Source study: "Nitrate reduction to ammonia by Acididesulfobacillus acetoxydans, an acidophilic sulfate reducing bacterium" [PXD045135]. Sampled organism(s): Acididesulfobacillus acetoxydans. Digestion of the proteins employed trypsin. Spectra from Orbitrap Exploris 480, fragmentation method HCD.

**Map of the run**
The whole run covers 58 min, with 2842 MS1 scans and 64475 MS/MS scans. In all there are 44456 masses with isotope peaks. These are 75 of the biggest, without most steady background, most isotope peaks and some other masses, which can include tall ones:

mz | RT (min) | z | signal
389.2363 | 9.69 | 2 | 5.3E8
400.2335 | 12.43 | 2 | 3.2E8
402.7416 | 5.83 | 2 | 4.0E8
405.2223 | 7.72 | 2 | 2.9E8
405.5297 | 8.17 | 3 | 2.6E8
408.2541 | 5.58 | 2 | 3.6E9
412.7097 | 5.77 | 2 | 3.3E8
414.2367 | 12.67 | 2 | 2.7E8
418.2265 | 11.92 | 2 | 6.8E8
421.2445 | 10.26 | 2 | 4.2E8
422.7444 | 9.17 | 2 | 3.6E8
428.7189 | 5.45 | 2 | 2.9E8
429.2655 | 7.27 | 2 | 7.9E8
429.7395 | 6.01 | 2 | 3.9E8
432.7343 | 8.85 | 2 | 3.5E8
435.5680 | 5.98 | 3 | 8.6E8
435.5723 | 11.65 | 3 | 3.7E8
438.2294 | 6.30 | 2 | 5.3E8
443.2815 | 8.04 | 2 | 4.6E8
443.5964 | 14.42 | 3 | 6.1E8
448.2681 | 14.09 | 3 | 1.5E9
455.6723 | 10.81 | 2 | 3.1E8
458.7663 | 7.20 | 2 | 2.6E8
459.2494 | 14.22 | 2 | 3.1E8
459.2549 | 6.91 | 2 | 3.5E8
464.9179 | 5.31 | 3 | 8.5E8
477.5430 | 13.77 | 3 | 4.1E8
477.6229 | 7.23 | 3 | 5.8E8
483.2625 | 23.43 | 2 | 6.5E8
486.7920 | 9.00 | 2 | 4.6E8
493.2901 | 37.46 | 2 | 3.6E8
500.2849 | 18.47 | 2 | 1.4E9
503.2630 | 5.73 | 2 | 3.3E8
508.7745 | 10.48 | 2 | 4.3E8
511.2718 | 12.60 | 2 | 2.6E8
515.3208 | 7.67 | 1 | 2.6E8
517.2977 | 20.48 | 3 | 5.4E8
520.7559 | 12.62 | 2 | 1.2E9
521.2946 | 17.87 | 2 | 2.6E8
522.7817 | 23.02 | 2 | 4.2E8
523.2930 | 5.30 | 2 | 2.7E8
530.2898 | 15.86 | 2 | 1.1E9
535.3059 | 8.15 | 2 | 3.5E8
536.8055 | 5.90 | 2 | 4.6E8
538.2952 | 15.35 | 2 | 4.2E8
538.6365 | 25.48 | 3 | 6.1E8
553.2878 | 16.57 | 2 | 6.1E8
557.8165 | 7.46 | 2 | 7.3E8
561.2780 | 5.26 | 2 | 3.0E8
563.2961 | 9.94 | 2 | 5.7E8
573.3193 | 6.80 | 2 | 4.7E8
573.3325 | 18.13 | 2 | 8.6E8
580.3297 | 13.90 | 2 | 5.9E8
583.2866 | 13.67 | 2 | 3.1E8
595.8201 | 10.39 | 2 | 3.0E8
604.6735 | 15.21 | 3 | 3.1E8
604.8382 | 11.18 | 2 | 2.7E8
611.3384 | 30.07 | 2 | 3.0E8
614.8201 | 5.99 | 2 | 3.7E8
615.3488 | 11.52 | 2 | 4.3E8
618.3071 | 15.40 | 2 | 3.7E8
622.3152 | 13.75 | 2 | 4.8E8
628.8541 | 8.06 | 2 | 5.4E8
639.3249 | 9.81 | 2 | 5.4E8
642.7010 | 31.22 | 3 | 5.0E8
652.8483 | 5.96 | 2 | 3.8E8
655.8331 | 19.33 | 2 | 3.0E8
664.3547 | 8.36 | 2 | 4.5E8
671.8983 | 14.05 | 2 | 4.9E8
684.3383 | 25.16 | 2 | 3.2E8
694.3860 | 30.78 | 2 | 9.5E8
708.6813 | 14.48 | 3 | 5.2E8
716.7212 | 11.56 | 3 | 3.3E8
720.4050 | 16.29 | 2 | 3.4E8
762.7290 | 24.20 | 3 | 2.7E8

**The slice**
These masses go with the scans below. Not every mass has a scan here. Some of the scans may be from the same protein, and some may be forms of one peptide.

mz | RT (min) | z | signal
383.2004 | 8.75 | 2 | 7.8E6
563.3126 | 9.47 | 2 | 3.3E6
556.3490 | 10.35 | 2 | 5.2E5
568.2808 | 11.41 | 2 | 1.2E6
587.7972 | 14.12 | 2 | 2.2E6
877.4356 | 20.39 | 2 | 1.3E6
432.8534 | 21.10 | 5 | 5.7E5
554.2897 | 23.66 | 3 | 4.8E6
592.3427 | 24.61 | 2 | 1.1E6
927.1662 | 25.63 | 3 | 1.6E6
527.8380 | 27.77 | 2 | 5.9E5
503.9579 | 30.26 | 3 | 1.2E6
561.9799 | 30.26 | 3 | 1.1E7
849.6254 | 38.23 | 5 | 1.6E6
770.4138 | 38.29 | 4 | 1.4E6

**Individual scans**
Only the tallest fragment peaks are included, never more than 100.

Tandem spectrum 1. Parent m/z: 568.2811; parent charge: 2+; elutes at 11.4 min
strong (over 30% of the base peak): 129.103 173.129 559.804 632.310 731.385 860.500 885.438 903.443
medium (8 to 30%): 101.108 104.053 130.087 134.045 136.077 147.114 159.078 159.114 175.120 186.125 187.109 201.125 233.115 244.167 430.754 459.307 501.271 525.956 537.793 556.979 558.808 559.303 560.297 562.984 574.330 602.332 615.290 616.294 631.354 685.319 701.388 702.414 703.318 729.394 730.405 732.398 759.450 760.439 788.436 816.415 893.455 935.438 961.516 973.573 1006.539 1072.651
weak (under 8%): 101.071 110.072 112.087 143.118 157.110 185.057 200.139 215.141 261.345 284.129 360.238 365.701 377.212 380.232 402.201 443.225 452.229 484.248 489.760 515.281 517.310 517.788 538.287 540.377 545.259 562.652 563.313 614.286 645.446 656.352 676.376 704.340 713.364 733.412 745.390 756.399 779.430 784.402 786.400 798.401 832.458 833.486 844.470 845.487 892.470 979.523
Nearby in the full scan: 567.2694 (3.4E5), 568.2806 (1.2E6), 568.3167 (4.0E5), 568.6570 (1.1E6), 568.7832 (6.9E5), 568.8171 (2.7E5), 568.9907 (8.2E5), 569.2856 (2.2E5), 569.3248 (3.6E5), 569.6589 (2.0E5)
Assignment: SLAKDSVDSVD (confidence 0.99)
Marked peaks: {"101.11": "K immonium", "134.05": "y1", "173.13": "a2", "201.13": "b2", "233.12": "y2", "244.17": "a3", "443.23": "b9-H2O++", "452.23": "b9++", "515.28": "b5", "701.39": "b7", "798.40": "b8-H2O", "816.42": "b8", "885.44": "b9-H2O", "903.44": "b9", "935.44": "y9"}
Probable co-eluting peptide: KGDTVMVITGKDVGRK, charge 3, m/z 568.66; its peaks: y1 147.11, b2 186.13, y3 360.24, b4 402.20, y4 459.31, b5 501.27, y5 574.33, b6 632.31, b7 731.39, y7 759.45, b8 844.47, y8 860.50, y10 1072.65

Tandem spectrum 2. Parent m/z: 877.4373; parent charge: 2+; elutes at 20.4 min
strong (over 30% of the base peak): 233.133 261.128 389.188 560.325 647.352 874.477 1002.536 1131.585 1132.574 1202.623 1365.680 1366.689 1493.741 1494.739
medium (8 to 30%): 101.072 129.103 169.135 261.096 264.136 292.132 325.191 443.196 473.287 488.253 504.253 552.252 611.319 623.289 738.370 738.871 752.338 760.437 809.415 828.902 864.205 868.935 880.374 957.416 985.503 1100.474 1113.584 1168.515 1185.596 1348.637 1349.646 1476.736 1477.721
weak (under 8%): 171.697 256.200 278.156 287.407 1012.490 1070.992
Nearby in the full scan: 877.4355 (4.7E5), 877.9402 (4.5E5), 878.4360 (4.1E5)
Assignment: M[Oxidation]IQYAEQNLSSGQRI (confidence 0.99)
Marked peaks: {"101.07": "Q immonium", "233.13": "a2", "261.13": "b2", "264.14": "internal QY-CO", "292.13": "internal QY", "325.19": "b3-CH4SO", "389.19": "b3", "473.29": "y4", "488.25": "b4-CH4SO", "552.25": "b4", "560.33": "y5", "623.29": "b5", "647.35": "y6", "738.37": "y13-H2O++", "738.87": "y13-NH3++", "752.34": "b6", "760.44": "y7", "868.94": "parent-NH3++", "874.48": "y8", "985.50": "y9-NH3", "1002.54": "y9", "1113.58": "y10-H2O", "1131.59": "y10", "1185.60": "y11-NH3", "1202.62": "y11", "1365.68": "y12", "1366.69": "y12 isotope", "1476.74": "y13-NH3", "1493.74": "y13", "1494.74": "y13 isotope"}

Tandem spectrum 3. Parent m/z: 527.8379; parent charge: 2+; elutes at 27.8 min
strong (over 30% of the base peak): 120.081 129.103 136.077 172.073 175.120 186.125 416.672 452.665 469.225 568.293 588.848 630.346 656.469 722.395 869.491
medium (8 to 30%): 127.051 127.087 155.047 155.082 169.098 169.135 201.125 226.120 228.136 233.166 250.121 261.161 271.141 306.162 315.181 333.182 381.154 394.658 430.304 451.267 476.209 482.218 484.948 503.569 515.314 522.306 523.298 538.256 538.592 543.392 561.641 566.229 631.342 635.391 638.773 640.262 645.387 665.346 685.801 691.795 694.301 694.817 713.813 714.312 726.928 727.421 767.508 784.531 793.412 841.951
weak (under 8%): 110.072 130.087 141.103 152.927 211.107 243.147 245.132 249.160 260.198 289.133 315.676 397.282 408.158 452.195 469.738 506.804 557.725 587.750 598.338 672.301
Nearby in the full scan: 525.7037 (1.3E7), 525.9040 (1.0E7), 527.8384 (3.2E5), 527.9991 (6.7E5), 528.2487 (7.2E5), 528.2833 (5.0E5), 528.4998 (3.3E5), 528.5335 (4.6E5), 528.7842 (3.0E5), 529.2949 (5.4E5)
Assignment: GNVQIIGLIK (confidence 0.90)
Marked peaks: {"129.10": "y1-H2O", "130.09": "y1-NH3", "155.05": "b2-NH3", "172.07": "b2", "243.15": "a3", "260.20": "y2", "271.14": "b3", "430.30": "y4", "543.39": "y5", "656.47": "y6", "767.51": "y7-NH3", "784.53": "y7"}

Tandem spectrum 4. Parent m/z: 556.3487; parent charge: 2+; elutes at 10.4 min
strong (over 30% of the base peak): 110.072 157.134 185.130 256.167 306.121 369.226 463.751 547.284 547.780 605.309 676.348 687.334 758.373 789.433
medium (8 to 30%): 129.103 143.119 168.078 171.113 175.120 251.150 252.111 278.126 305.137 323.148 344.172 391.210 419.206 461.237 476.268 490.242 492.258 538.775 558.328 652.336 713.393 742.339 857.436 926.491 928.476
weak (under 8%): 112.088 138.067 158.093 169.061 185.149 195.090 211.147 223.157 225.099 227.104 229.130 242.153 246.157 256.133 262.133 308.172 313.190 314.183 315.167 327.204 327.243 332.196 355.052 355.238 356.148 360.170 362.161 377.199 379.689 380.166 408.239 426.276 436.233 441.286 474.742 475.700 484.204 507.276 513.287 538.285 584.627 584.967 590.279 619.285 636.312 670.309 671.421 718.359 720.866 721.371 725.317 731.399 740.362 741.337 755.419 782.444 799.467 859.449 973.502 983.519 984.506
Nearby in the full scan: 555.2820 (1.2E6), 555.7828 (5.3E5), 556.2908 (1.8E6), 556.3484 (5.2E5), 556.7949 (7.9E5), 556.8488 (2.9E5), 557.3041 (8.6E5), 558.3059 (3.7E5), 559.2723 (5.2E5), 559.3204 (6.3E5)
Assignment: none found
A peptide near this m/z would explain some peaks: QGHLAEVMAR, charge 2, m/z 556.29; its peaks: y1 175.12, y2 246.16, b3 323.15, y3 377.20, b4 436.23, y4 476.27, y5 605.31, b6 636.31, y6 676.35, y7 789.43, y8 926.49

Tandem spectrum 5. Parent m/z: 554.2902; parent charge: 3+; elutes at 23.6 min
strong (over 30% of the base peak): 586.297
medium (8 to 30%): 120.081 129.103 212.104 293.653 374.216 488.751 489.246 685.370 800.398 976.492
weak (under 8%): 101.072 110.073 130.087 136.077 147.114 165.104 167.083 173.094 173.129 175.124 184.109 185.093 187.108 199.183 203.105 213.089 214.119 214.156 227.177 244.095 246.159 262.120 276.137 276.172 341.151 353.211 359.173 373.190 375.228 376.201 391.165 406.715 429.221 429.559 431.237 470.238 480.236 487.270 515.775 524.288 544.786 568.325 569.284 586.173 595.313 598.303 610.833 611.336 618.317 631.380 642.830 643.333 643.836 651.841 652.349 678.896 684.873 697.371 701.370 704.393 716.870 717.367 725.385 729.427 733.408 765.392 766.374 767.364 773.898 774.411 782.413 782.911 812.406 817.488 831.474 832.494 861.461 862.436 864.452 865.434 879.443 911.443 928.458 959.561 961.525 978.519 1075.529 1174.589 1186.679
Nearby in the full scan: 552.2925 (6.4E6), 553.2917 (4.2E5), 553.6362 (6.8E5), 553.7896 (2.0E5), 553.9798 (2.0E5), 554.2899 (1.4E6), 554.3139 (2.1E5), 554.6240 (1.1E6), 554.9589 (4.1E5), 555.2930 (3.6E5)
Assignment: PNFKVFQDVPDQAR (confidence 0.99)
Marked peaks: {"101.07": "Q immonium", "120.08": "F immonium", "184.11": "a2", "185.09": "internal PD-CO", "212.10": "b2", "213.09": "internal PD", "244.10": "internal QD", "246.16": "y2", "262.12": "internal NF", "276.14": "internal FQ", "276.17": "internal FK", "293.65": "y5++", "359.17": "b3", "374.22": "y3", "391.17": "internal FQD", "431.24": "b7++", "470.24": "b4-NH3", "480.24": "b8-NH3++", "487.27": "b4", "488.75": "b8++", "489.25": "y4", "568.33": "b5-H2O", "586.30": "y5", "642.83": "y11-H2O++", "643.33": "y11-NH3++", "643.84": "y11-NH3++ isotope", "651.84": "y11++", "685.37": "y6", "716.87": "y12-NH3++", "725.39": "y12++", "733.41": "b6", "773.90": "y13-NH3++", "782.41": "y13++", "782.91": "y13++ isotope", "800.40": "y7", "861.46": "b7", "911.44": "y8-NH3", "928.46": "y8", "976.49": "b8", "1075.53": "y9", "1174.59": "y10"}

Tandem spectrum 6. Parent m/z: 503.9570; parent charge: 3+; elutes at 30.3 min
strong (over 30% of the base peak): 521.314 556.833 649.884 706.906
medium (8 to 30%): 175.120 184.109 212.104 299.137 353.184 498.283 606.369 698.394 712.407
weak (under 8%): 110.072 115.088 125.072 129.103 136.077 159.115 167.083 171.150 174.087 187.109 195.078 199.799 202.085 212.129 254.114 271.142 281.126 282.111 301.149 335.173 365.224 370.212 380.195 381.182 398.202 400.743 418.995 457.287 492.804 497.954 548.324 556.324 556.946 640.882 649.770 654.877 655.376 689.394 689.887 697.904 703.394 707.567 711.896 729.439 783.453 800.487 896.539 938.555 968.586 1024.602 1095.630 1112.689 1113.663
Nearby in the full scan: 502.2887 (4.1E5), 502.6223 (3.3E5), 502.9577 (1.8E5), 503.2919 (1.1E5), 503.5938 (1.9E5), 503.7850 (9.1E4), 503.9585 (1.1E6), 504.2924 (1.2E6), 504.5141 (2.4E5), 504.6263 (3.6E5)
Assignment: PNSVAGALAGVLRER (confidence 0.99)
Marked peaks: {"159.12": "internal SV-CO", "174.09": "internal NS-CO", "175.12": "y1", "184.11": "a2", "187.11": "internal SV", "195.08": "b2-NH3", "202.09": "internal NS", "212.10": "b2", "271.14": "a3", "281.13": "b3-H2O", "282.11": "b3-NH3", "299.14": "b3", "365.22": "y6++", "370.21": "a4", "380.20": "b4-H2O", "381.18": "b4-NH3", "398.20": "b4", "400.74": "y7++", "457.29": "y8++", "492.80": "y9++", "497.95": "parent-H2O+++", "498.28": "parent-NH3+++", "521.31": "y10++", "548.32": "y11-NH3++", "556.32": "y4-NH3", "556.83": "y11++", "606.37": "y12++", "640.88": "y13-H2O++", "649.88": "y13++", "697.90": "y14-H2O++", "698.39": "y14-NH3++", "706.91": "y14++", "712.41": "y6-NH3", "729.44": "y6", "783.45": "y7-NH3", "896.54": "y8-NH3", "1024.60": "y10-NH3", "1095.63": "y11-NH3"}

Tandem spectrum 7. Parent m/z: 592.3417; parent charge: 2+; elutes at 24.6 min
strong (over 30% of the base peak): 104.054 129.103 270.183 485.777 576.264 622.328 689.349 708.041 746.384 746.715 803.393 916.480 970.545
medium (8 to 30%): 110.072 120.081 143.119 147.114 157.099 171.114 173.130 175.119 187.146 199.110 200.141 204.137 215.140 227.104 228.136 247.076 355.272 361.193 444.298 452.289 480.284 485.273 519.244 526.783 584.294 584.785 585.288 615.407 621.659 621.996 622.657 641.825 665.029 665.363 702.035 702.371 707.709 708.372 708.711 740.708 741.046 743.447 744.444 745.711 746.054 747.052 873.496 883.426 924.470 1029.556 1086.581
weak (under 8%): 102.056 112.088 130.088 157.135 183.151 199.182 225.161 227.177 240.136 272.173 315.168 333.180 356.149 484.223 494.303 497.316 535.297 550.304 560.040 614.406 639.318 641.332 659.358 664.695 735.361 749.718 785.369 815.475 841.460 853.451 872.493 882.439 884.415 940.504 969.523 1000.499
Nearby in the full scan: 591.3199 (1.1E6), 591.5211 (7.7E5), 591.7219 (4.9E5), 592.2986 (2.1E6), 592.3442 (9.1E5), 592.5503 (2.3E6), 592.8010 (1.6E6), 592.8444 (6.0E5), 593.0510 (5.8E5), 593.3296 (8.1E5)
Assignment: LTPEEGIGLVR (confidence 0.90)
Marked peaks: {"102.06": "E immonium", "112.09": "R-NH3 immonium", "175.12": "y1", "187.15": "a2", "215.14": "b2", "444.30": "y4", "485.27": "y9++", "526.78": "y10-H2O++", "614.41": "y6", "743.45": "y7", "872.49": "y8", "969.52": "y9"}

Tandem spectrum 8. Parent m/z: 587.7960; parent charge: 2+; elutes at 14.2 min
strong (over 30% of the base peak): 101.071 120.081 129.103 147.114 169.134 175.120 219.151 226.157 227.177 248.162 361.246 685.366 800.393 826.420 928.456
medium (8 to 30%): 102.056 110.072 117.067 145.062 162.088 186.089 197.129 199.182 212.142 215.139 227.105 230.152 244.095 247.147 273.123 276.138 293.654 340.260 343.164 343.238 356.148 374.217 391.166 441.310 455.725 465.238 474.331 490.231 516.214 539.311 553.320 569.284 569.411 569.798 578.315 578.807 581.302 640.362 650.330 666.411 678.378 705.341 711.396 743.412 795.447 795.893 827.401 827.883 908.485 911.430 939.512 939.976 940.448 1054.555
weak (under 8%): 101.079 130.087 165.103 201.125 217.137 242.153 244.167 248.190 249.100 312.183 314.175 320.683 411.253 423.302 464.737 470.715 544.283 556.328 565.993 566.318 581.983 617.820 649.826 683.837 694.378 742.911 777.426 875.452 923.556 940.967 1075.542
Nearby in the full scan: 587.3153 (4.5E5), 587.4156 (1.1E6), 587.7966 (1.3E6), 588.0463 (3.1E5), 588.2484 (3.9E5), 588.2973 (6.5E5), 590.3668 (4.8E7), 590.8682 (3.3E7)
Relative to scan 5, this peptide measures about 486.27 Da lighter. Shared peaks include that scan's y3, y5++, y6, y7 and y8. Moved by the same mass: scan 5's b8 to 490.23 (b4 here).
Assignment: VFQDVPDQAR (confidence 0.90)
Marked peaks: {"101.07": "Q immonium", "120.08": "F immonium", "175.12": "y1", "219.15": "a2", "247.15": "b2", "293.65": "y5++", "343.16": "internal QDV", "374.22": "y3", "391.17": "internal FQD", "455.73": "y8-H2O++", "464.74": "y8++", "490.23": "b4", "685.37": "y6", "800.39": "y7", "911.43": "b8-H2O", "928.46": "y8"}
Probable co-eluting peptide: SGQPVPKPEEPM[Oxidation]DLDATQVHR, charge 4, m/z 587.54; its peaks: b2 145.06, b3 273.12, y3 411.25, y4 539.31, y5 640.36, y6 711.40, y7 826.42, y8 939.51

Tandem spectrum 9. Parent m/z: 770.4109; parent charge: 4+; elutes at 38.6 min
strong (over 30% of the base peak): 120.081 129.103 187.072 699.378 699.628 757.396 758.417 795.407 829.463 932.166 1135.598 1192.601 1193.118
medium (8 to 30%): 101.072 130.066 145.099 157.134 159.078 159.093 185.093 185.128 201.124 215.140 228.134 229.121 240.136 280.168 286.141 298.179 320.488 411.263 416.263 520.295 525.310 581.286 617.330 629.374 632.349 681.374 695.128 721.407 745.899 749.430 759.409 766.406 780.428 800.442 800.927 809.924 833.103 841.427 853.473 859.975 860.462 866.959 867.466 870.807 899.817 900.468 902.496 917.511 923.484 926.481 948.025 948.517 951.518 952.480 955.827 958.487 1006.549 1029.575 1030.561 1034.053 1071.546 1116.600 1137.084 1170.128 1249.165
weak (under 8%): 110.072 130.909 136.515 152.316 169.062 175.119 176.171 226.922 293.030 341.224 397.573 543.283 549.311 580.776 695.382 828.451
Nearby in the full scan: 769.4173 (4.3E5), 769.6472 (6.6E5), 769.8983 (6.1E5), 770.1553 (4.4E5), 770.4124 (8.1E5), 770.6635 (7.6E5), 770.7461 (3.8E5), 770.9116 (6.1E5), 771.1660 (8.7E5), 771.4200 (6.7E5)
Assignment: no reliable match

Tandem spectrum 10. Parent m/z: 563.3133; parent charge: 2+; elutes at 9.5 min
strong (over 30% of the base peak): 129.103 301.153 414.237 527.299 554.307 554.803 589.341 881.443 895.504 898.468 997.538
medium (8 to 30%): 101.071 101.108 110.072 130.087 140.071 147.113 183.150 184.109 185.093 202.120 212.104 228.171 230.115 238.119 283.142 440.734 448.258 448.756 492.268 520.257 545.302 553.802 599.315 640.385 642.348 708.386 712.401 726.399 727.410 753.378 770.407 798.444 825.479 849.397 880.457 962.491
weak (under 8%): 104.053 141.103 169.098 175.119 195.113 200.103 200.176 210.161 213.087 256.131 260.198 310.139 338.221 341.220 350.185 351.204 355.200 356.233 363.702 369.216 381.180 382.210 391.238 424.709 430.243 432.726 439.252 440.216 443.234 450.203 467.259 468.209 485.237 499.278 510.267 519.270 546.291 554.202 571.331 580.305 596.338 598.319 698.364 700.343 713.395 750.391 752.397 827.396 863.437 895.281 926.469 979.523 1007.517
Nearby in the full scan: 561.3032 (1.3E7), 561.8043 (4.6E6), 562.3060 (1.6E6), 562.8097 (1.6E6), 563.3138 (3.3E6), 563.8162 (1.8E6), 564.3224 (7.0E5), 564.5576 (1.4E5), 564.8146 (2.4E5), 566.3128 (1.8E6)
Assignment: QTAVHPTMLK (confidence 0.99)
Marked peaks: {"101.07": "a1", "101.11": "K immonium", "104.05": "M immonium", "110.07": "H immonium", "129.10": "y1-H2O", "130.09": "y1-NH3", "147.11": "y1", "202.12": "a2", "212.10": "b2-H2O", "213.09": "b2-NH3", "230.12": "b2", "260.20": "y2", "283.14": "b3-H2O", "301.15": "b3", "363.70": "y6++", "382.21": "b4-H2O", "391.24": "y3", "424.71": "b8-H2O++", "443.23": "internal PTML", "448.76": "y8++", "499.28": "y9++", "519.27": "b5-H2O", "520.26": "b5-NH3", "554.31": "parent-H2O++", "554.80": "parent-NH3++", "571.33": "y5-H2O", "589.34": "y5", "708.39": "y6-H2O", "726.40": "y6", "825.48": "y7", "849.40": "b8-NH3", "962.49": "b9-NH3", "997.54": "y9"}

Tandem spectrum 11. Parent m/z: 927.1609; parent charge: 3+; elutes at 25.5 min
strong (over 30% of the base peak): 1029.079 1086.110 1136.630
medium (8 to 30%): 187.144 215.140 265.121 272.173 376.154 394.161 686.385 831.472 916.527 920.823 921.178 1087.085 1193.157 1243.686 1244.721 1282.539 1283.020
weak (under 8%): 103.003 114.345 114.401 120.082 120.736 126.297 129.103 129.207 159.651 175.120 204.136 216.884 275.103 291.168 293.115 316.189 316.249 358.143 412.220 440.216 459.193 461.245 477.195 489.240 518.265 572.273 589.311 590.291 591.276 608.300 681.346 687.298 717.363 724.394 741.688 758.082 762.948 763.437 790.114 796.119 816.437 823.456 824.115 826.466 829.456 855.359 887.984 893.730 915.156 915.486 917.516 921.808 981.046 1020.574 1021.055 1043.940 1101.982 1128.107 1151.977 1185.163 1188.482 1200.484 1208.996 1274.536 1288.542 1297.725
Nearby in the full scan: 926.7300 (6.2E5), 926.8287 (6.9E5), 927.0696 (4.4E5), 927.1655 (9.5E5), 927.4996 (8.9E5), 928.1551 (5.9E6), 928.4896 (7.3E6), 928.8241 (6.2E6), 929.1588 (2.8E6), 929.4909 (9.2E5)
Assignment: EYTLTNPQGLHARPASLLVQAAGQSR selected as M+1 (confidence 0.90)
Marked peaks: {"175.12": "y1", "187.14": "internal TL-CO", "215.14": "internal TL", "265.12": "a2", "275.10": "b2-H2O", "293.12": "b2", "316.19": "internal TLT", "376.15": "b3-H2O", "394.16": "b3", "489.24": "b4-H2O", "518.27": "y5", "572.27": "y6-NH3", "589.31": "y6", "590.29": "b5-H2O", "608.30": "b5", "717.36": "y7", "762.95": "y15++", "816.44": "y8", "831.47": "y16++", "916.53": "y18++", "920.82": "parent-H2O+++", "1020.57": "y20-NH3++", "1029.08": "y20++", "1086.11": "y21++", "1087.09": "b20-NH3++", "1128.11": "y22-NH3++", "1136.63": "y22++", "1193.16": "y23++", "1243.69": "y24++", "1297.73": "y13"}

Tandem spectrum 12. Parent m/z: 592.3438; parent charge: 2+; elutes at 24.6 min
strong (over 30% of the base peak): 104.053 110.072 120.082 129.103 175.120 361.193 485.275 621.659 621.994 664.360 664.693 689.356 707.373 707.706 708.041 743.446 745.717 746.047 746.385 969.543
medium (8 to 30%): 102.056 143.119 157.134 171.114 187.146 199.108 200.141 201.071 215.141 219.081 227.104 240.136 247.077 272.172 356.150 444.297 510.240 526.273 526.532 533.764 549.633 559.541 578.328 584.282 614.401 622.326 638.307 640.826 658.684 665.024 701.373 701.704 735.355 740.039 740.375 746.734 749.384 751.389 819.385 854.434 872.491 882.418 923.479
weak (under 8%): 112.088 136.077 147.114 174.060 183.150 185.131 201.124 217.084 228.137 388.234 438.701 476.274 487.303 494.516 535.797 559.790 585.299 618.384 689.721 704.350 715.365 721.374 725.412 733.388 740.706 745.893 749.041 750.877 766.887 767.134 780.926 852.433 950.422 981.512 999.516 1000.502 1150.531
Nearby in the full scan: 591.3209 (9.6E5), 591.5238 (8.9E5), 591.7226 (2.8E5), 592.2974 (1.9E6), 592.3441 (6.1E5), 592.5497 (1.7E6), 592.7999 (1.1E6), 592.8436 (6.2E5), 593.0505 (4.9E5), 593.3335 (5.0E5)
The same precursor as scan 7 and at about the same time. The peaks in common include that scan's b2, y1, y4, y6, y7, y8, y9 and y9++.
Assignment: LTPEEGIGLVR (confidence 0.99)
Marked peaks: {"102.06": "E immonium", "112.09": "R-NH3 immonium", "175.12": "y1", "187.15": "a2", "215.14": "b2", "444.30": "y4", "476.27": "y9-H2O++", "485.28": "y9++", "535.80": "y10++", "614.40": "y6", "743.45": "y7", "872.49": "y8", "969.54": "y9"}

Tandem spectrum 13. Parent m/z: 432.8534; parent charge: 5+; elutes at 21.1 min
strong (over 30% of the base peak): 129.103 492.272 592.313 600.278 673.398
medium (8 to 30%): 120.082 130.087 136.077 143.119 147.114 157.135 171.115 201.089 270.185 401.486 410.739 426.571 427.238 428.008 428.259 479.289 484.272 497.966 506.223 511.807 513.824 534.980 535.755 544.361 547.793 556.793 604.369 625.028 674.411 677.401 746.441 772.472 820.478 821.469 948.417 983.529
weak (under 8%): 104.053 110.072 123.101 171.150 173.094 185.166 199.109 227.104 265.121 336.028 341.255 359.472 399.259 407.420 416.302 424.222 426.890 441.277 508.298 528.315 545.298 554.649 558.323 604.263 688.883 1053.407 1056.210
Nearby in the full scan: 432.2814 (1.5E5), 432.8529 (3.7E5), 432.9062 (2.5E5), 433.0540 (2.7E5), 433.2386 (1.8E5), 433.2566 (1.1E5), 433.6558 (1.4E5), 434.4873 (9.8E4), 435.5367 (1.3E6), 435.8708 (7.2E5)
Assignment: VAVVDGQGGGIGKHIVEQLRK (confidence 0.99)
Marked peaks: {"110.07": "H immonium", "129.10": "y1-H2O", "130.09": "y1-NH3", "143.12": "a2", "147.11": "y1", "171.12": "b2", "270.19": "b3", "416.30": "y3", "484.27": "b5", "497.97": "y14+++", "511.81": "y8++", "544.36": "y4", "604.37": "y10++", "673.40": "y5", "746.44": "y14++", "772.47": "y6"}

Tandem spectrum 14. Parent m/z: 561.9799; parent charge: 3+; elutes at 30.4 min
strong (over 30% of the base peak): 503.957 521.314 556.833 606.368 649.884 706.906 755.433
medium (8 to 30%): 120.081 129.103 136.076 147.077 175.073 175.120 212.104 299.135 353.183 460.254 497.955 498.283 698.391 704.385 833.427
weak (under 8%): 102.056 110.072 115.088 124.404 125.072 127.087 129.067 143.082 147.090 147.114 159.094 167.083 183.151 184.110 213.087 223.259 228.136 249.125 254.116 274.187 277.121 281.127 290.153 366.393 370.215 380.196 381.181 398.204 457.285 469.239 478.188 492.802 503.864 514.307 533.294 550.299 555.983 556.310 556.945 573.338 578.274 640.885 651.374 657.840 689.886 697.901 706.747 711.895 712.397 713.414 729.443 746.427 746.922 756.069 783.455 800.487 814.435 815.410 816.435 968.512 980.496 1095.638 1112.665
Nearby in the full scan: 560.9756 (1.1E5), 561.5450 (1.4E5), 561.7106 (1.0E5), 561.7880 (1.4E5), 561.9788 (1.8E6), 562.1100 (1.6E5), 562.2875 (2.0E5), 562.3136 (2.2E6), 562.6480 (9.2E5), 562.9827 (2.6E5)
Against scan 6, this peptide measures about 174.07 Da heavier. The two peak together, so the shorter may have broken off the longer in the ion source. Recurring here: that scan's y6, y8++, y9++, y10++, y11++, y12++, y13++ and y14++.
Assignment: SSPNSVAGALAGVLRER (confidence 0.99)
Marked peaks: {"102.06": "E immonium", "129.07": "internal AG", "147.08": "a2", "175.07": "b2", "175.12": "y1", "184.11": "internal PN-CO", "212.10": "internal PN", "228.14": "internal VAG", "254.12": "b3-H2O", "281.13": "internal SPN-H2O", "299.14": "internal SPN", "398.20": "internal PNSV", "457.29": "y8++", "492.80": "y9++", "503.96": "y15+++", "521.31": "y10++", "556.83": "y11++", "606.37": "y12++", "640.89": "y13-H2O++", "649.88": "y13++", "697.90": "y14-H2O++", "698.39": "y14-NH3++", "706.91": "y14++", "729.44": "y6", "746.43": "y15-H2O++", "746.92": "y15-NH3++", "755.43": "y15++", "783.46": "y7-NH3", "1095.64": "y11-NH3", "1112.67": "y11"}

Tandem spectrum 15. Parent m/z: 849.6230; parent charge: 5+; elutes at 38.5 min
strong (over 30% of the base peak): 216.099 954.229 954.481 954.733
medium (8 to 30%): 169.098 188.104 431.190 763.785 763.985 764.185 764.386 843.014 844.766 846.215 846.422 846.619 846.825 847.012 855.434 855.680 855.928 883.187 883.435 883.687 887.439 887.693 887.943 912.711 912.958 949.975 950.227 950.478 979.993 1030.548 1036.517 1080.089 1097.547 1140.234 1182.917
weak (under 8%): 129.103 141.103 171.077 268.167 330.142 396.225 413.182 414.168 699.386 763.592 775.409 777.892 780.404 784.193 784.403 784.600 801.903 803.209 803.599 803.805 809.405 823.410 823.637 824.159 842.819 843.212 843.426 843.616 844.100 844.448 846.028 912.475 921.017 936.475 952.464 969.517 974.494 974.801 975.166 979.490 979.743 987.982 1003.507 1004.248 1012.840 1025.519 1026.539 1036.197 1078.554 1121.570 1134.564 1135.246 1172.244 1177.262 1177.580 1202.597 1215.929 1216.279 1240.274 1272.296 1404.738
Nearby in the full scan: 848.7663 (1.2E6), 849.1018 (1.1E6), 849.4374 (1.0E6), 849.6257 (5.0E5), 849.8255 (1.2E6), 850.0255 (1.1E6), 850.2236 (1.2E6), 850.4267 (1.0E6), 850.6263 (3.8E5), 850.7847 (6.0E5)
Assignment: NTNTPAVQGAGQALDQFKWEIANGMGVQLGGDRTSRENGR (confidence 0.90)
Marked peaks: {"188.10": "a2", "216.10": "b2", "268.17": "internal PAV", "330.14": "b3", "396.23": "internal PAVQ", "413.18": "b4-H2O", "414.17": "b4-NH3", "431.19": "b4", "764.39": "y14-NH3++", "846.03": "parent-H2O^5", "846.22": "parent-NH3^5", "846.42": "parent-NH3^5 isotope", "846.62": "parent-NH3^5 2nd isotope", "846.83": "parent-NH3^5 3rd isotope", "855.43": "a9", "883.44": "b9", "912.96": "b18-NH3++", "952.46": "y18++", "954.48": "b10", "987.98": "y19++", "1078.55": "y29+++", "1097.55": "y30+++", "1140.23": "y32+++", "1182.92": "y33+++", "1215.93": "y34+++"}

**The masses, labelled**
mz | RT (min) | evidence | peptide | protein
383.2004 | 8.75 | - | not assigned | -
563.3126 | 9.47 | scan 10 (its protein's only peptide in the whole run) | QTAVHPTMLK | ilvD (rests on one peptide)
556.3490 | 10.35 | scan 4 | not assigned | -
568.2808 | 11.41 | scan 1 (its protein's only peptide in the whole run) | SLAKDSVDSVD | Binding-protein-dependent transport system inner membrane component (A0A8S0Y2C2) (rests on one peptide)
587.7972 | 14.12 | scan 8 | VFQDVPDQAR | DUF6385 domain-containing protein (A0A8S0WM21)
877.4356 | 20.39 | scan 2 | M[Oxidation]IQYAEQNLSSGQRI | Small, acid-soluble spore proteins, alpha/beta type (A0A8S0X1K5)
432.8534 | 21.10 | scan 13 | VAVVDGQGGGIGKHIVEQLRK | DUF3842 family protein (A0A8S0Y364)
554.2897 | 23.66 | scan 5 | PNFKVFQDVPDQAR | DUF6385 domain-containing protein (A0A8S0WM21)
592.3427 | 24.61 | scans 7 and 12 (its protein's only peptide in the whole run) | LTPEEGIGLVR | DNA-directed DNA polymerase (A0A8S0XZH0) (rests on one peptide)
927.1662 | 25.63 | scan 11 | EYTLTNPQGLHARPASLLVQAAGQSR selected as M+1 | Phosphocarrier protein HPr (A0A8S0VYH7)
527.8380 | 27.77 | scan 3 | GNVQIIGLIK | DUF3842 family protein (A0A8S0Y364)
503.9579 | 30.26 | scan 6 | PNSVAGALAGVLRER | Sporulation stage V, protein S (A0A8S0W9C6)
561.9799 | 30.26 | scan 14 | SSPNSVAGALAGVLRER | Sporulation stage V, protein S (A0A8S0W9C6)
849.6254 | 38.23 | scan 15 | NTNTPAVQGAGQALDQFKWEIANGMGVQLGGDRTSRENGR | Small, acid-soluble spore proteins, alpha/beta type (A0A8S0X1K5)
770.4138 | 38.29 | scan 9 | not assigned | -

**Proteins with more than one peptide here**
- Scans 2 and 15: 2 peptides of Small, acid-soluble spore proteins, alpha/beta type (DEACI_4024, A0A8S0X1K5). These scans cover residues 6-45 and 54-68 of its 68 residues.
- Scans 3 and 13: 2 peptides of DUF3842 family protein (DEACI_2342, A0A8S0Y364). These scans cover residues 3-23 and 107-116 of its 136 residues.
- Scans 5 and 8: 2 peptides of DUF6385 domain-containing protein (DEACI_0546, A0A8S0WM21). These scans cover residues 2-15 of its 334 residues.
- Scans 6 and 14: 2 peptides of Sporulation stage V, protein S (DEACI_0364, A0A8S0W9C6). These scans cover residues 10-26 of its 86 residues.